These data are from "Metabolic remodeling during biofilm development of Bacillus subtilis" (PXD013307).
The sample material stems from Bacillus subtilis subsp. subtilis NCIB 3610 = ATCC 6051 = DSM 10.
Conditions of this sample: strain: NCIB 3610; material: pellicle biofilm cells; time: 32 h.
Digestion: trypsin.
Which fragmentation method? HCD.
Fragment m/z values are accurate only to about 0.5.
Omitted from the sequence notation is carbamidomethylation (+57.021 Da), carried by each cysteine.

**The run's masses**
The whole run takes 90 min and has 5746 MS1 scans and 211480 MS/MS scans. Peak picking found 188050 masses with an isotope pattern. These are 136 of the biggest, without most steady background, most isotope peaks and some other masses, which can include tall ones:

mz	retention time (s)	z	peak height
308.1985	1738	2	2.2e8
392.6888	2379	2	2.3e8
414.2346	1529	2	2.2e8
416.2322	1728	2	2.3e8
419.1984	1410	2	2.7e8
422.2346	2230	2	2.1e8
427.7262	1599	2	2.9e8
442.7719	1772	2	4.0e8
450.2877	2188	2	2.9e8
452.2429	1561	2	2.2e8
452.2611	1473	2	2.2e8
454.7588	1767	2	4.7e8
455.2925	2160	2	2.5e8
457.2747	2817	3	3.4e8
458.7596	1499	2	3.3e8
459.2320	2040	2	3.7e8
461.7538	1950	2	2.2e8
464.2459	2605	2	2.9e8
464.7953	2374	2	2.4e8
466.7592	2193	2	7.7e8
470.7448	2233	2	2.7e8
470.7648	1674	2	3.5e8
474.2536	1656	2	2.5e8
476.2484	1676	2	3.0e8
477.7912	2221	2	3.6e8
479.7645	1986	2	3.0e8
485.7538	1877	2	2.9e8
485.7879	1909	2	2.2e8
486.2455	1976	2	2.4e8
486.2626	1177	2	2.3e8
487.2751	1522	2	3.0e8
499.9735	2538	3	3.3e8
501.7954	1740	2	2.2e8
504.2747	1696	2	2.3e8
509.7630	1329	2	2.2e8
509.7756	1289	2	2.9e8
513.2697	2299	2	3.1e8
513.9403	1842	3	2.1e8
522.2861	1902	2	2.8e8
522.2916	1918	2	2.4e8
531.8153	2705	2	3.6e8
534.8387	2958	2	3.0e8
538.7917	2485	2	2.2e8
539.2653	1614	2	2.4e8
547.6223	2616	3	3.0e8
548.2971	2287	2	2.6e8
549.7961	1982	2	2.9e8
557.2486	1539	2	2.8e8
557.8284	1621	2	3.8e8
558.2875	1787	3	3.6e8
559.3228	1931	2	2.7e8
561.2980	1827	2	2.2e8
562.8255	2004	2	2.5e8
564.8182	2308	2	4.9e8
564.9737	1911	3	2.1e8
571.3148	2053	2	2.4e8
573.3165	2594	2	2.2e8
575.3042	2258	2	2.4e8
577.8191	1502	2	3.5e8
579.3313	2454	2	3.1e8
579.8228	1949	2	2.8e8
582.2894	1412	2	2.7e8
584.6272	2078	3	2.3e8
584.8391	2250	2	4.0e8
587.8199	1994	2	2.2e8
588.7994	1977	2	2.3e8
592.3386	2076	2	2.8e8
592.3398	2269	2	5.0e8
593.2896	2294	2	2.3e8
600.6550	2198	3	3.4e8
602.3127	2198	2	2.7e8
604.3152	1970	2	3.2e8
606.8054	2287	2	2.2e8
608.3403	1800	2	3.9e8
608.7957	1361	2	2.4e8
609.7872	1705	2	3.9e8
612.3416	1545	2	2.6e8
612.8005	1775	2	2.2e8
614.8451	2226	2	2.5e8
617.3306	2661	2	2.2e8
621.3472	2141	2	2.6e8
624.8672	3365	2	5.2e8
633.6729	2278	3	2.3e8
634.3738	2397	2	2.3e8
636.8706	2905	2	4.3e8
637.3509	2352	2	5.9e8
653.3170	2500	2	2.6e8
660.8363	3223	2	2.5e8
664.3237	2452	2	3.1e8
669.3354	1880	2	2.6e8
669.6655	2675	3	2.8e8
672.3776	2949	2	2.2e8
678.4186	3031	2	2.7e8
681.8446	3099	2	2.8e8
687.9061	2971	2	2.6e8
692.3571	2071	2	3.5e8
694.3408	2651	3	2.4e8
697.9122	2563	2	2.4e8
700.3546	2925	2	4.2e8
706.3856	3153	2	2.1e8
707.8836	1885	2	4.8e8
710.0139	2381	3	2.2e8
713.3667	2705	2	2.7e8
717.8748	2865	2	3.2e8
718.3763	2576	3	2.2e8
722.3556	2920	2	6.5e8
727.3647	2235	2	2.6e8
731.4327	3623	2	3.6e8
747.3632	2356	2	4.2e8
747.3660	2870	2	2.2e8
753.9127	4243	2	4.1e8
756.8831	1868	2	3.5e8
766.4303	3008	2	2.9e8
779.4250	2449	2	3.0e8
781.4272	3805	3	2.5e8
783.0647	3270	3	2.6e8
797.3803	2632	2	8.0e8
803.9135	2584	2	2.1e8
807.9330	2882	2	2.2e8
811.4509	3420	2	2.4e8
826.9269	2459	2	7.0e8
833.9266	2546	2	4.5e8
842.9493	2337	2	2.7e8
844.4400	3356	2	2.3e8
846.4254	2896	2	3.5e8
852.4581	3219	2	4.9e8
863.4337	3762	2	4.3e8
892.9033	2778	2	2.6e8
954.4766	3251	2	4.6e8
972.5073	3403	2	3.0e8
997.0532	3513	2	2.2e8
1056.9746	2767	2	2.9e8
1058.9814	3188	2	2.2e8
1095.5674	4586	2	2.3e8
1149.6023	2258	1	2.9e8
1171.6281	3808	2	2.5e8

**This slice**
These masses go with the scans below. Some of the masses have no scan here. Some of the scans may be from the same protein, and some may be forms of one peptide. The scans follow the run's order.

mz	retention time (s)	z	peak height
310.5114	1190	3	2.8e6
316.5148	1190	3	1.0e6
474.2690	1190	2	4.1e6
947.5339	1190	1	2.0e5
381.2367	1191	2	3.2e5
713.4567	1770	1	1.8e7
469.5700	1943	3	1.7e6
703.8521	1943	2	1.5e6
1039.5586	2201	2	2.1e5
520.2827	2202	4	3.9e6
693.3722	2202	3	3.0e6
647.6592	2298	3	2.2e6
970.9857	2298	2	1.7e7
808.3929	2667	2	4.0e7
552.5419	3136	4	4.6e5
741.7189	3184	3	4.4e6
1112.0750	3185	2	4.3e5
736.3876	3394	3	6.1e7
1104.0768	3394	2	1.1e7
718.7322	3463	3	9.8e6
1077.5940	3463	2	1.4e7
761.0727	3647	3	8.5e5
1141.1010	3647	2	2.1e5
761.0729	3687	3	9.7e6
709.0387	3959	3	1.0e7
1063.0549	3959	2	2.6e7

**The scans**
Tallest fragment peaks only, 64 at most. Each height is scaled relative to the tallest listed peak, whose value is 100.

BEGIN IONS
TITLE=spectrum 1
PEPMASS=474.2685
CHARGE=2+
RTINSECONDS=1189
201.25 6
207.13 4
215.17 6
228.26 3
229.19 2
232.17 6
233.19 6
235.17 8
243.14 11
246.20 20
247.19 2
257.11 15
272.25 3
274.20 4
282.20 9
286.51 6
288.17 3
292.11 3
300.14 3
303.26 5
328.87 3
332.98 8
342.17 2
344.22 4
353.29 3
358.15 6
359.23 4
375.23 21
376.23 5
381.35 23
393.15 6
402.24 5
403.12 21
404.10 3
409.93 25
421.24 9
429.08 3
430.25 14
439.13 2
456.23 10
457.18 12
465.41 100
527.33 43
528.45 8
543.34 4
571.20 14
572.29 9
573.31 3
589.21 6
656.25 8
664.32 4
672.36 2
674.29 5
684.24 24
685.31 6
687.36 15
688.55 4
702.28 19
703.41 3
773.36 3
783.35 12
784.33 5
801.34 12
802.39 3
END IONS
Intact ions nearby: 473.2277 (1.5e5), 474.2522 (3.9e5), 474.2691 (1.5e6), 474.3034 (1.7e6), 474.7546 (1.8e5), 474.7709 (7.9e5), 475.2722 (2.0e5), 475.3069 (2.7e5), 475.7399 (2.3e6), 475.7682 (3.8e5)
Putative IDs:
1. EGPHPAIVK, probability 99%
Assigned peaks: {"246.20": "y2", "342.17": "y3-NH3", "381.35": "y7 2+", "403.12": "b4-H2O", "404.10": "b4-H2O 13C", "409.93": "y8 2+", "421.24": "b4", "430.25": "y4", "465.41": "prec-H2O 2+", "527.33": "y5", "528.45": "y5 13C", "571.20": "b6-H2O", "589.21": "b6", "664.32": "y6", "684.24": "b7-H2O", "685.31": "b7-H2O 13C", "702.28": "b7", "703.41": "b7 13C", "783.35": "b8-H2O", "784.33": "b8-H2O 13C", "801.34": "b8", "802.39": "b8 13C"}

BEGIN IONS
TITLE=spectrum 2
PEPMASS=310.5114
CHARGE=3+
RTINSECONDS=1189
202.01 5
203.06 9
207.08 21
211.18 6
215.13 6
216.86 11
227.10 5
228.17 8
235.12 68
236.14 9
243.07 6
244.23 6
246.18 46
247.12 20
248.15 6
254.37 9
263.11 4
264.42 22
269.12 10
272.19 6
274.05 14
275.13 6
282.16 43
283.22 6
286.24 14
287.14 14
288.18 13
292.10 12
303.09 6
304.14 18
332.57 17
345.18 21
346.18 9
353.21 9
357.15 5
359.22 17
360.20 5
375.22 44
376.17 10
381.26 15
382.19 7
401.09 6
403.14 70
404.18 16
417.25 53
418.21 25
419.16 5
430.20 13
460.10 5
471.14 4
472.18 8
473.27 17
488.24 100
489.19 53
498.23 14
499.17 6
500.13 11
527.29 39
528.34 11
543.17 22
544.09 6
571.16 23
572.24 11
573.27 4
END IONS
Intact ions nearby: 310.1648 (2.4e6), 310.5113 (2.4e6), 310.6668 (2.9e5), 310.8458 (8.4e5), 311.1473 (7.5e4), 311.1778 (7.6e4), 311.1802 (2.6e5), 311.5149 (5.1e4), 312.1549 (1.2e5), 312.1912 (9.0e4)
Putative IDs:
1. [Gln->pyro-Glu]-QGPHPAIVK, probability 99%
Assigned peaks: {"202.01": "b4 2+", "228.17": "y2-H2O", "246.18": "y2", "264.42": "y5 2+", "286.24": "b6 2+", "332.57": "y6 2+", "359.22": "y3", "360.20": "y3 13C", "381.26": "y7 2+", "403.14": "b4", "404.18": "b4 13C", "430.20": "y4", "500.13": "b5", "527.29": "y5", "528.34": "y5 13C", "571.16": "b6", "572.24": "b6 13C"}

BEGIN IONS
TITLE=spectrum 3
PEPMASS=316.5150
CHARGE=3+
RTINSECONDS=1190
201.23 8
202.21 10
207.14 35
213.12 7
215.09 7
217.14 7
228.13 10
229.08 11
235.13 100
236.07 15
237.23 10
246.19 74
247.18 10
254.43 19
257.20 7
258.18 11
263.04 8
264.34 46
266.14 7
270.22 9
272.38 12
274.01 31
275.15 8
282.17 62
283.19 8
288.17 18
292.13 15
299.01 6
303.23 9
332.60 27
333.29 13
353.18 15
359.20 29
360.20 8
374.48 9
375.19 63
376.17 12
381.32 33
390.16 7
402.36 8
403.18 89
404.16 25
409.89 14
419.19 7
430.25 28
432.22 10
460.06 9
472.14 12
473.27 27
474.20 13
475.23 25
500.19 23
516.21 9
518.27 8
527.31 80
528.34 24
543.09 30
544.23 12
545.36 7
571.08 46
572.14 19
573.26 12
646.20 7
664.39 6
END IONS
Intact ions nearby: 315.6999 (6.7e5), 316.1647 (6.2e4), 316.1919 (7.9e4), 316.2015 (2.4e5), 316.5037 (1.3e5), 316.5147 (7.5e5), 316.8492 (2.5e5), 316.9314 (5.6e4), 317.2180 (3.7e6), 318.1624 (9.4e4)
Same neutral mass as scan 1, at another charge and at about the same time. Shared peaks include that scan's y2, y4, y5, y6, y7 2+ and y8 2+.
Putative IDs:
1. EGPHPAIVK, probability 99%
Assigned peaks: {"246.19": "y2", "264.34": "y5 2+", "266.14": "b3-H2O", "332.60": "y6 2+", "359.20": "y3", "360.20": "y3 13C", "381.32": "y7 2+", "409.89": "y8 2+", "430.25": "y4", "518.27": "b5", "527.31": "y5", "528.34": "y5 13C", "664.39": "y6"}

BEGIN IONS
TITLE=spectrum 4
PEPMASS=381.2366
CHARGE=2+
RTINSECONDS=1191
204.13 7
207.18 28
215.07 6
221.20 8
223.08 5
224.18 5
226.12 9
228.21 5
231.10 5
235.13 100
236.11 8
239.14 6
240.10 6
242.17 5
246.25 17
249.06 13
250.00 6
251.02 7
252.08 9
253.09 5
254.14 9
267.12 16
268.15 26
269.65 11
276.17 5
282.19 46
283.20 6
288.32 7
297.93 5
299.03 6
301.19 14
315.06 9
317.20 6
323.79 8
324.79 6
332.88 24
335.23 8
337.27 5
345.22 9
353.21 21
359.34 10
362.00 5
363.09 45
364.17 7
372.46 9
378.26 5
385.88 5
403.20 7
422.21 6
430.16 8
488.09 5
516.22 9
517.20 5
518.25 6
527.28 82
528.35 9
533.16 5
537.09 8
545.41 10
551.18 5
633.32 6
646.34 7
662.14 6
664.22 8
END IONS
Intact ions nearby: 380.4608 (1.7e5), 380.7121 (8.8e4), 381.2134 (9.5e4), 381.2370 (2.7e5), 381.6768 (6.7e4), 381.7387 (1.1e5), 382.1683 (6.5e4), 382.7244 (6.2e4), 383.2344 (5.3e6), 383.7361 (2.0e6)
Relative to scan 1, this peptide measures about 186.06 Da lighter. The two peak together, so the shorter may have broken off the longer in the ion source. Recurring here: that scan's y2, y5 and y6. Shifted by that mass: scan 1's b4 to 235.13 (b2 here), b6 to 403.20 (b4 here), b7 to 516.22 (b5 here).
Putative IDs:
1. PHPAIVK, probability 98%
Assigned peaks: {"207.18": "a2", "235.13": "b2", "246.25": "y2", "332.88": "y6 2+", "359.34": "y3", "372.46": "prec-H2O 2+", "403.20": "b4", "516.22": "b5", "527.28": "y5", "528.35": "y5 13C", "664.22": "y6"}

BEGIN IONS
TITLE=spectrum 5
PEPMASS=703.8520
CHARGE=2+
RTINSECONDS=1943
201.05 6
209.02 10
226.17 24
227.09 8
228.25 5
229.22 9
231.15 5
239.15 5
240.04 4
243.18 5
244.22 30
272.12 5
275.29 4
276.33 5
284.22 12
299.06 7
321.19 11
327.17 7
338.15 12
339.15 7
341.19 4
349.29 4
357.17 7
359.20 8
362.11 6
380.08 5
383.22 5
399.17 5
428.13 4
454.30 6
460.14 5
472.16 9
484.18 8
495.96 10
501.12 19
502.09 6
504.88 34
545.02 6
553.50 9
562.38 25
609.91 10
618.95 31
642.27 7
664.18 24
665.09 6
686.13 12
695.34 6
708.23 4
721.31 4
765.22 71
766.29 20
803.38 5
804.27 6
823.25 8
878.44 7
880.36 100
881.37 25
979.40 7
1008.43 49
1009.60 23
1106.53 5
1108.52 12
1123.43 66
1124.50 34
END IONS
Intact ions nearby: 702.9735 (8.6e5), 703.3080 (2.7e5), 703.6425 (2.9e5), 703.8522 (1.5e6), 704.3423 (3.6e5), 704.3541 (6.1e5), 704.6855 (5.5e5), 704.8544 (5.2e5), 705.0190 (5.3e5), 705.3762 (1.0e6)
Putative IDs:
1. GILDKDTYYYR, probability 99%
Assigned peaks: {"284.22": "b3", "321.19": "y2-NH3", "338.15": "y2", "383.22": "y5 2+", "399.17": "b4", "484.18": "y3-NH3", "501.12": "y3", "502.09": "y3 13C", "504.88": "y7 2+", "562.38": "y8 2+", "609.91": "y9-H2O 2+", "618.95": "y9 2+", "642.27": "b6", "664.18": "y4", "665.09": "y4 13C", "765.22": "y5", "766.29": "y5 13C", "878.44": "a8", "880.36": "y6", "881.37": "y6 13C", "1008.43": "y7", "1009.60": "y7 13C", "1106.53": "y8-NH3", "1123.43": "y8", "1124.50": "y8 13C"}

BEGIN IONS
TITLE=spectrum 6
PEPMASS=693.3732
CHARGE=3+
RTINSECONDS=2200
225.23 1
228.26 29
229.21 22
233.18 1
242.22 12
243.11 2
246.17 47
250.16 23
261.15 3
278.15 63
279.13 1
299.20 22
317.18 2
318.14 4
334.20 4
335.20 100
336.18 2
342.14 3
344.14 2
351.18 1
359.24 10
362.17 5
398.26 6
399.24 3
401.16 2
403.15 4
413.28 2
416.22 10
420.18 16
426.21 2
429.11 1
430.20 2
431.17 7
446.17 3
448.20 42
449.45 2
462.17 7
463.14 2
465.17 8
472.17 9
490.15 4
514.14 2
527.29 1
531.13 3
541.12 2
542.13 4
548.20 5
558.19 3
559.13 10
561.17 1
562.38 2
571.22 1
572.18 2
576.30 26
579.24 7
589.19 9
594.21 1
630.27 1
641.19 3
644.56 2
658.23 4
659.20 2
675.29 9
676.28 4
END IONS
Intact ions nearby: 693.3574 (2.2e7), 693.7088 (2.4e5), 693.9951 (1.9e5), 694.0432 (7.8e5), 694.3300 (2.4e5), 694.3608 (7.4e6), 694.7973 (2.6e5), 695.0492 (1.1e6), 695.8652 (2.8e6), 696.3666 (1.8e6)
Putative IDs:
1. ITGWYAVPDKEGPHPAIVK, probability 60%
Assigned peaks: {"228.26": "y2-H2O", "246.17": "y2", "359.24": "y3"}

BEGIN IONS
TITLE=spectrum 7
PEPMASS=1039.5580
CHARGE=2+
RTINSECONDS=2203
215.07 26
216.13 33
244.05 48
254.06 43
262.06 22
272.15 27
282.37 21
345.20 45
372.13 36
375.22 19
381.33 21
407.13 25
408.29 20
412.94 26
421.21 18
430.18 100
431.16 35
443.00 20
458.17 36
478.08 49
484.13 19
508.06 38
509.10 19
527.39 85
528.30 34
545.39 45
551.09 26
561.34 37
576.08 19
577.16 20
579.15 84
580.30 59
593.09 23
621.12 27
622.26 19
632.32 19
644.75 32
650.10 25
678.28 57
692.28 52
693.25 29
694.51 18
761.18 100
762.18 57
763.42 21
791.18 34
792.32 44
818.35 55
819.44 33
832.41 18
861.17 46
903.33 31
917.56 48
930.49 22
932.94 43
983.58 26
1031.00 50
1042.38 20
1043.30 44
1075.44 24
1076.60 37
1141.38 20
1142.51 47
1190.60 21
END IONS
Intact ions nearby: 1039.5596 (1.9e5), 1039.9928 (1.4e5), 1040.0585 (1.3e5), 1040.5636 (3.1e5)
Putative IDs:
1. ITGWYAVPDKEGPHPAIVK, probability 99%
Assigned peaks: {"215.07": "b2", "244.05": "a3", "254.06": "b3-H2O", "272.15": "b3", "430.18": "y4", "431.16": "y4 13C", "458.17": "b4", "527.39": "y5", "528.30": "y5 13C", "593.09": "a5", "621.12": "b5", "692.28": "b6", "693.25": "b6 13C", "761.18": "y7", "762.18": "y7 13C", "791.18": "b7", "818.35": "y8", "819.44": "y8 13C", "930.49": "y9-NH3", "1075.44": "y10", "1190.60": "y11"}

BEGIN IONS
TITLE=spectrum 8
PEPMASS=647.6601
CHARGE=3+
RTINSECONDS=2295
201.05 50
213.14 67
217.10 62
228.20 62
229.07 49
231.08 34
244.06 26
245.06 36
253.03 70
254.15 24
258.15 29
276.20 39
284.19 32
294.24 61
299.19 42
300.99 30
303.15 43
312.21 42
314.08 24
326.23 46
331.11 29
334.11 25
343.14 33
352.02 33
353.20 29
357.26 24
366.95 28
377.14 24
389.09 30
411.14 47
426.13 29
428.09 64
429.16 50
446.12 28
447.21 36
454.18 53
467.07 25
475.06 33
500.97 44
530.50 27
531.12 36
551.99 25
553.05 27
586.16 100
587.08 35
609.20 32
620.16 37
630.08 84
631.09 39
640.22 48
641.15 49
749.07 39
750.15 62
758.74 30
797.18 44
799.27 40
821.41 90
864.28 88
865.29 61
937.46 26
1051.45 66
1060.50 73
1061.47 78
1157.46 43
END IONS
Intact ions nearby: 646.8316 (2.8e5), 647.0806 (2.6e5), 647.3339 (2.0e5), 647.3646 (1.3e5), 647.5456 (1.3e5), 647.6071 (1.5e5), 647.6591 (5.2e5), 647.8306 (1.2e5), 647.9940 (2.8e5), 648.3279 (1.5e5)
Putative IDs:
1. VQAEPDLQPVDYPADGVK, probability 99%
Assigned peaks: {"228.20": "b2 or y2-H2O", "299.19": "b3", "303.15": "y3", "377.14": "b7 2+", "428.09": "b4", "531.12": "y10 2+", "586.16": "y6", "587.08": "y6 13C", "640.22": "b6", "864.28": "y8", "865.29": "y8 13C", "1060.50": "y10"}

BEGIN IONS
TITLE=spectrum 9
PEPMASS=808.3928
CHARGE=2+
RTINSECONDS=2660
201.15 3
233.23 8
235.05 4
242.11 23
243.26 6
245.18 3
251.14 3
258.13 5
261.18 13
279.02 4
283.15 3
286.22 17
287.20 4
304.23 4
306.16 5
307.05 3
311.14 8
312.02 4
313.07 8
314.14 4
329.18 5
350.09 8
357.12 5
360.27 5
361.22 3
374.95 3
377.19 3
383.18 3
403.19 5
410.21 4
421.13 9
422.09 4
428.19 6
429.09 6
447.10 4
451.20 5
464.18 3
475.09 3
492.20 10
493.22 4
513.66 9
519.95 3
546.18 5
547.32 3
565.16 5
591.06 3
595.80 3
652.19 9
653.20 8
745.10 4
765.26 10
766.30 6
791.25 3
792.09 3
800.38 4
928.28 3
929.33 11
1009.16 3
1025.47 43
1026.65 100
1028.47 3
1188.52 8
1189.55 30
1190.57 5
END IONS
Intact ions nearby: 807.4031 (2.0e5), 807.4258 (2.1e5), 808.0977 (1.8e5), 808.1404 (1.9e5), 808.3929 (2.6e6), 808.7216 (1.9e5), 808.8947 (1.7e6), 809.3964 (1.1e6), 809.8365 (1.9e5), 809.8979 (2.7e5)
Putative IDs:
1. AVAADYPYLSNFER, probability 65%
2. AAVADYPYLSNFER, probability 20%
The evidence is split between these peptides.
Assigned peaks for the leading candidate: {"242.11": "b3", "286.22": "y2-H2O", "304.23": "y2", "313.07": "b4", "410.21": "b5-H2O", "428.19": "b5", "451.20": "y3", "513.66": "y8 2+", "565.16": "y4", "652.19": "y5", "765.26": "y6", "1025.47": "y8", "1188.52": "y9"}

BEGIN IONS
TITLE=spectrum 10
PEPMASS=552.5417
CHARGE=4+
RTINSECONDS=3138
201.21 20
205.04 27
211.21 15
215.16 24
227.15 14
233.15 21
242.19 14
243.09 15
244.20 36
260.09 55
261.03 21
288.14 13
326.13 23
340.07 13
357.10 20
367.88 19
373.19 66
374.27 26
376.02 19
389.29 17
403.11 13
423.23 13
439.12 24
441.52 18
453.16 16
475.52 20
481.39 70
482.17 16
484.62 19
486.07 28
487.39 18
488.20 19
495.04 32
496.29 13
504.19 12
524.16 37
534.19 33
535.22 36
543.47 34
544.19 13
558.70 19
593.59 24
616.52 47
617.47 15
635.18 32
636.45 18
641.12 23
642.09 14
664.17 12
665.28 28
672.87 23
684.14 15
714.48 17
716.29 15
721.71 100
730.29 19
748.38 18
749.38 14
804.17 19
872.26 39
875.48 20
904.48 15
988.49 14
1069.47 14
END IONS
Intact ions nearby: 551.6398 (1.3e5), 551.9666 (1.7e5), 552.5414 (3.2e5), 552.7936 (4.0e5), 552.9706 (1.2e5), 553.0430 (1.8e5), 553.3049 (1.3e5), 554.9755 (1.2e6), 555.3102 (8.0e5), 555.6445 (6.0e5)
Putative IDs:
1. MQLFDLPLDQLQTYKPEK, probability 90%
Assigned peaks: {"243.09": "b2-NH3", "260.09": "b2", "373.19": "y3 or b3", "635.18": "b5", "664.17": "y5", "721.71": "b12 2+", "730.29": "y12 2+ or b6-H2O", "748.38": "b6", "875.48": "y7-H2O", "988.49": "y8-H2O"}

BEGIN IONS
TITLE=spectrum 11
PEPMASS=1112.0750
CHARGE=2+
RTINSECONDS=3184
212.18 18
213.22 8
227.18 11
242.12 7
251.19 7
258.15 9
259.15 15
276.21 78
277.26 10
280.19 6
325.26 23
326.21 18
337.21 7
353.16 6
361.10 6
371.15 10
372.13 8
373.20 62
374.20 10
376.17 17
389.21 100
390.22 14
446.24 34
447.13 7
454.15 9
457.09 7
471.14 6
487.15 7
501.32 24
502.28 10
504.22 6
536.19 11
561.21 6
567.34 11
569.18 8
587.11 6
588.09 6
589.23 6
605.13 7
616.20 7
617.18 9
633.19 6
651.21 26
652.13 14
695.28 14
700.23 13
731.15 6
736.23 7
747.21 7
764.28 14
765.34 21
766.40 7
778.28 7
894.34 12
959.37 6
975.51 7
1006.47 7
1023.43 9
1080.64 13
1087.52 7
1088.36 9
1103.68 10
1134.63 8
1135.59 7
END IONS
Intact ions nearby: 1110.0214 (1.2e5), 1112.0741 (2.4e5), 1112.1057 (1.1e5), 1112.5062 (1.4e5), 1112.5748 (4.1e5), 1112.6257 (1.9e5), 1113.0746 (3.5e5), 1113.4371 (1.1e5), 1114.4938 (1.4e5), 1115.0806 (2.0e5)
Putative IDs:
1. M[Oxidation]QLFDLPLDQLQTYKPEK, probability 99%
Assigned peaks: {"258.15": "b2-H2O or y2-H2O", "259.15": "b2-NH3 or y2-NH3", "276.21": "y2 or b2", "361.10": "a3", "371.15": "b3-H2O", "373.20": "y3", "374.20": "y3 13C", "389.21": "b3", "390.22": "b3 13C", "501.32": "y4", "502.28": "y4 13C", "536.19": "b4", "633.19": "b5-H2O", "651.21": "b5", "652.13": "b5 13C", "736.23": "a6", "764.28": "b6", "765.34": "y6", "766.40": "y6 13C", "1006.47": "y8", "1134.63": "y9"}

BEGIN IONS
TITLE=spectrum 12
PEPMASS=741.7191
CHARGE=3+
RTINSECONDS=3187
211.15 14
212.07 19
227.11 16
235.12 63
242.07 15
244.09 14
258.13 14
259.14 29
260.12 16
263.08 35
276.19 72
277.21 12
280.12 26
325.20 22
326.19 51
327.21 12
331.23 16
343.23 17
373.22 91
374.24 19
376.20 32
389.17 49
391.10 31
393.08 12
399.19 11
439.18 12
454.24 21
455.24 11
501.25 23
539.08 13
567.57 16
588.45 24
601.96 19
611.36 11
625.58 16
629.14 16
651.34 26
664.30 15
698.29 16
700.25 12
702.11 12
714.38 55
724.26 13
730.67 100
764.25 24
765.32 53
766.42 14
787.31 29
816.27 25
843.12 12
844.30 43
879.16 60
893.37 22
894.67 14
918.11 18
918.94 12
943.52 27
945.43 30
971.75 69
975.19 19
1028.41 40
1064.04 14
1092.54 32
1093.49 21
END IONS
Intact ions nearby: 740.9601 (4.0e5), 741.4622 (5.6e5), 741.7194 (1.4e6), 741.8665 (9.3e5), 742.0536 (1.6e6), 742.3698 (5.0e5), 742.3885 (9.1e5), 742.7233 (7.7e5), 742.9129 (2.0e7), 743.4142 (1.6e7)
The same neutral mass as scan 11, at another charge and at about the same time. Recurring here: that scan's b3, b5, y3, y4 and y6.
Putative IDs:
1. M[Oxidation]QLFDLPLDQLQTYKPEK, probability 99%
Assigned peaks: {"258.13": "b2-H2O or y2-H2O", "259.14": "y2-NH3 or b2-NH3", "276.19": "y2", "373.22": "y3", "374.24": "y3 13C", "389.17": "b3", "501.25": "y4", "625.58": "y10 2+", "651.34": "b5", "664.30": "y5", "730.67": "y12 2+", "765.32": "y6", "766.42": "y6 13C", "844.30": "y14 2+", "893.37": "y7", "918.11": "y15 2+"}

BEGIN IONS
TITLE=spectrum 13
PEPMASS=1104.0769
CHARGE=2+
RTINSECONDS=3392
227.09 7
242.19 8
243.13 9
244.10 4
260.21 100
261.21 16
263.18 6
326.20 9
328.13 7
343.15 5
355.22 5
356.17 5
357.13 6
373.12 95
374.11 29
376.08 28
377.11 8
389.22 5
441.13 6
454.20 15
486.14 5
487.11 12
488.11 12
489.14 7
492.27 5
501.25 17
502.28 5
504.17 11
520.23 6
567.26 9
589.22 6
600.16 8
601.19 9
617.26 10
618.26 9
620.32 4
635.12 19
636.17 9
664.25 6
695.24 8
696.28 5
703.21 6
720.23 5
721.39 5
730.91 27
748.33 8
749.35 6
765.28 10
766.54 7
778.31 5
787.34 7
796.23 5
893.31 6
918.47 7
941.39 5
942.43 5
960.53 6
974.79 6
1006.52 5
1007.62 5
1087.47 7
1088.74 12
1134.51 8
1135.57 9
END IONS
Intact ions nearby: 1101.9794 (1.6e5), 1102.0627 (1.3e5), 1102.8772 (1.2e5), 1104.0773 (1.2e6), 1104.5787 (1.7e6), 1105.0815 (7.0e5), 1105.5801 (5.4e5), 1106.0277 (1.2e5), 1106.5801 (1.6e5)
The same neutral mass as scan 10, in a different charge state, but 4 min later. The peaks in common include scan 10's b2, b5, b6 and y5.
Putative IDs:
1. MQLFDLPLDQLQTYKPEK, probability 99%
Assigned peaks: {"243.13": "b2-NH3", "260.21": "b2", "373.12": "y3 or b3", "492.27": "a4", "501.25": "y4", "520.23": "b4", "617.26": "b5-H2O", "635.12": "b5", "636.17": "b5 13C", "664.25": "y5", "720.23": "a6", "748.33": "b6", "765.28": "y6", "893.31": "y7", "941.39": "b8-NH3", "1006.52": "y8", "1134.51": "y9"}

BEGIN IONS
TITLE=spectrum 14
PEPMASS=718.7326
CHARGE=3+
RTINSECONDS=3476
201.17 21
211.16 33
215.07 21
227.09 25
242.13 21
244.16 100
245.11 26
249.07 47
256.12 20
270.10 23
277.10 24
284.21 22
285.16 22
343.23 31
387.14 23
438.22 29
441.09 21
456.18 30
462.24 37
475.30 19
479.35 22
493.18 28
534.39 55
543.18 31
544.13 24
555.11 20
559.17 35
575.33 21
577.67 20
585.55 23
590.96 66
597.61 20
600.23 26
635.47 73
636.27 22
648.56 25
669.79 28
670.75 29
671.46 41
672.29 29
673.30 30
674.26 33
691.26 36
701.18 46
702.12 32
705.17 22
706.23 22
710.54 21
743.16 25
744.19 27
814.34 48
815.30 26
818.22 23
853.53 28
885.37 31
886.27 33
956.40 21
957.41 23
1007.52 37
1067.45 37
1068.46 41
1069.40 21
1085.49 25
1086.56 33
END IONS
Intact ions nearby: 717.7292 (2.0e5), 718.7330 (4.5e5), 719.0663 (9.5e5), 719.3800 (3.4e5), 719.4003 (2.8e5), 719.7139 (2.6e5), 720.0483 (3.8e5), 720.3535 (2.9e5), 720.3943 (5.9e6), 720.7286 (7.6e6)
Putative IDs:
1. IGVTGGSQGGGLTIAAAALSDIPK, probability 90%
Assigned peaks: {"242.13": "a3", "244.16": "y2", "270.10": "b3", "493.18": "b12 2+", "534.39": "b13-H2O 2+", "543.18": "b13 2+", "559.17": "y5", "590.96": "b14-H2O 2+", "600.23": "b14 2+", "635.47": "b15 2+", "670.75": "y14 2+ or b16 2+", "814.34": "y8 or b10", "885.37": "y9", "956.40": "y10", "1085.49": "b13"}

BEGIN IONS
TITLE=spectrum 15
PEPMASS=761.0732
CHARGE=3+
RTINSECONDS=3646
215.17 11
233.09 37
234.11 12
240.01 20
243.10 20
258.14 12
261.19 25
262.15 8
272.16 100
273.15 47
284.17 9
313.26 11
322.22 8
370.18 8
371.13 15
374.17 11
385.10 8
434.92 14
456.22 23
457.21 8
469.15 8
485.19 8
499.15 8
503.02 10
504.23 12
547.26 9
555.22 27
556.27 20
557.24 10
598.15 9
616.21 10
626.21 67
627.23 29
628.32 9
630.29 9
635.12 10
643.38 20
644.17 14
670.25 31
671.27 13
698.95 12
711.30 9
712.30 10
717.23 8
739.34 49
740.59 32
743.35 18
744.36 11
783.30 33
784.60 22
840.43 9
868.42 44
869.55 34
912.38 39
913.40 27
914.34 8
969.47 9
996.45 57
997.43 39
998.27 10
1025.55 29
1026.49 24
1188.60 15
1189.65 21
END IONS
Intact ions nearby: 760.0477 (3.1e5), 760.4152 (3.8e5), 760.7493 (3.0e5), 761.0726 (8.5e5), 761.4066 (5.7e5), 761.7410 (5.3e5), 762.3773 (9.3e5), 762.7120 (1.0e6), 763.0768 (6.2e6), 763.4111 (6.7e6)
Putative IDs:
1. RAIDVALEQPYLEINSFFR, probability 99%
Assigned peaks: {"313.26": "a3", "322.22": "y2", "370.18": "b7 2+", "434.92": "b8 2+", "456.22": "b4", "457.21": "b4 13C", "469.15": "y3", "547.26": "b10 2+", "555.22": "b5", "626.21": "b6", "627.23": "b6 13C", "643.38": "y10 2+", "670.25": "y5", "671.27": "y5 13C", "739.34": "b7", "783.30": "y6", "840.43": "a8", "868.42": "b8", "912.38": "y7", "996.45": "b9", "997.43": "b9 13C", "1025.55": "y8", "1026.49": "y8 13C", "1188.60": "y9"}

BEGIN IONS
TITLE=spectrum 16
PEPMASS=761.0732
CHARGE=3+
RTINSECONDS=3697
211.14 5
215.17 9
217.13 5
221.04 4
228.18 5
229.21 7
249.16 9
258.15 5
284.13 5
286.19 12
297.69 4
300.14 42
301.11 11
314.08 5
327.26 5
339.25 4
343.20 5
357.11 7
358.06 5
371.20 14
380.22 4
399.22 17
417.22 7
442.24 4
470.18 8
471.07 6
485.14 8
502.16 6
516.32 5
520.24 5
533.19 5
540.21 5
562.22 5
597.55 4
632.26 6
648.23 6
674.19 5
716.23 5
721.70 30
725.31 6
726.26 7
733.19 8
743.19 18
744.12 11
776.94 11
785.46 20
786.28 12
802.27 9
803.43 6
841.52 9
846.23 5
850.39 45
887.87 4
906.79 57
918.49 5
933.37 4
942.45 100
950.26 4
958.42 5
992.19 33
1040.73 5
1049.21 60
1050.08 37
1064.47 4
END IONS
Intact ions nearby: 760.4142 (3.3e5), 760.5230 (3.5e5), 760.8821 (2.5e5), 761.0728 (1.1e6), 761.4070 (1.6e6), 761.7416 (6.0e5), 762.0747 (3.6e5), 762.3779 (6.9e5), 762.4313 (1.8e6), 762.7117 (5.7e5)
Putative IDs:
1. AIDVALEQPYLEINSFFRR, probability 90%
Assigned peaks: {"300.14": "b3", "371.20": "a4", "399.22": "b4", "721.70": "y11 2+", "785.46": "y12 2+ or b14 2+", "850.39": "y13 2+", "906.79": "y14 2+", "942.45": "y15 2+", "1049.21": "y17 2+"}

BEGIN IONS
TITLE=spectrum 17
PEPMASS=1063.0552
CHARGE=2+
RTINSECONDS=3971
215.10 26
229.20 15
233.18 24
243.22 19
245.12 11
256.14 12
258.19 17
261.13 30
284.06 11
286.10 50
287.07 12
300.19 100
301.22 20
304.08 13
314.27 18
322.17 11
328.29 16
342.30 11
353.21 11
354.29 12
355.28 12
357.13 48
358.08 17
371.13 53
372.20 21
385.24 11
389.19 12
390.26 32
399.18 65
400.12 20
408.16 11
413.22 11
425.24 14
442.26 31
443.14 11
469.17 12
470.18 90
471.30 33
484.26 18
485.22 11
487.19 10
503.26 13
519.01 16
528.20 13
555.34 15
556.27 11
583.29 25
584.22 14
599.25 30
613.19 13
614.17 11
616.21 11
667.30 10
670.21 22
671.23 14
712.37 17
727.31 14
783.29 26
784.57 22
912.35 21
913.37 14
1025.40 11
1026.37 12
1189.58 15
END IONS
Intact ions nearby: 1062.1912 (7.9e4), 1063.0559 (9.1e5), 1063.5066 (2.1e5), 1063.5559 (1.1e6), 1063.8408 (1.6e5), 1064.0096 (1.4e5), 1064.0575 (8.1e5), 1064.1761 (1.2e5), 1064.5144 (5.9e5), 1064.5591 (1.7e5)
Compared with scan 15, the neutral mass is about 156.10 Da lighter. Recurring here: scan 15's y2, y3, y5, y6, y7 and y8. Moved by the same mass: that scan's b4 to 300.19 (b3 here), b5 to 399.18 (b4 here), b6 to 470.18 (b5 here), b7 to 583.29 (b6 here), b8 to 712.37 (b7 here).
Putative IDs:
1. AIDVALEQPYLEINSFFR, probability 99%
Assigned peaks: {"300.19": "b3", "304.08": "y2-H2O", "322.17": "y2", "371.13": "a4", "399.18": "b4", "400.12": "b4 13C", "442.26": "a5", "469.17": "y3", "470.18": "b5", "471.30": "b5 13C", "555.34": "a6", "556.27": "y4", "583.29": "b6", "670.21": "y5", "712.37": "b7", "783.29": "y6", "912.35": "y7", "913.37": "y7 13C", "1025.40": "y8"}

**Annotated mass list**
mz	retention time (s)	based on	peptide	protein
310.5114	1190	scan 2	[Gln->pyro-Glu]-QGPHPAIVK	a variant or close relative of cah
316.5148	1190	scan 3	EGPHPAIVK	cah
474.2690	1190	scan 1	EGPHPAIVK	cah
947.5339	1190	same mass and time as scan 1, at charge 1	EGPHPAIVK	cah
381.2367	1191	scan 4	PHPAIVK	cah
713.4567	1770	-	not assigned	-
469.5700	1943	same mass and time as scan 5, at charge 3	GILDKDTYYYR	cah
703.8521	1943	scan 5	GILDKDTYYYR	cah
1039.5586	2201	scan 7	ITGWYAVPDKEGPHPAIVK	cah
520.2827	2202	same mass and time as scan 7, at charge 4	ITGWYAVPDKEGPHPAIVK	cah
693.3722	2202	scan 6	ITGWYAVPDKEGPHPAIVK (uncertain)	cah, if the peptide is right
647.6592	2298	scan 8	VQAEPDLQPVDYPADGVK	cah
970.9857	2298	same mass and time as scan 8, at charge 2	VQAEPDLQPVDYPADGVK	cah
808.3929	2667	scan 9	AVAADYPYLSNFER (uncertain)	-
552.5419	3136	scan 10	MQLFDLPLDQLQTYKPEK	cah
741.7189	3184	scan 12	M[Oxidation]QLFDLPLDQLQTYKPEK	cah
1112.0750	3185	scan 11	M[Oxidation]QLFDLPLDQLQTYKPEK	cah
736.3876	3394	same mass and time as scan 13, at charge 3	MQLFDLPLDQLQTYKPEK	cah
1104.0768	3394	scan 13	MQLFDLPLDQLQTYKPEK	cah
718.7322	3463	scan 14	IGVTGGSQGGGLTIAAAALSDIPK	cah
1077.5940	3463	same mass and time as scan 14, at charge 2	IGVTGGSQGGGLTIAAAALSDIPK	cah
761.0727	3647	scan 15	RAIDVALEQPYLEINSFFR	cah
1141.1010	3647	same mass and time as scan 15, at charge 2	RAIDVALEQPYLEINSFFR	cah
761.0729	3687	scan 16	AIDVALEQPYLEINSFFRR	cah
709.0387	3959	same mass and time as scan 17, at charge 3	AIDVALEQPYLEINSFFR	cah
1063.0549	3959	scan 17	AIDVALEQPYLEINSFFR	cah

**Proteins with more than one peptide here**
- Scans 1, 2, 3, 4, 5, 7, 8, 10, 11, 12, 13, 14, 15, 16 and 17: 11 peptides of Cephalosporin-C deacetylase (cah, P94388) or of its close relatives. Scan 6 may belong here too.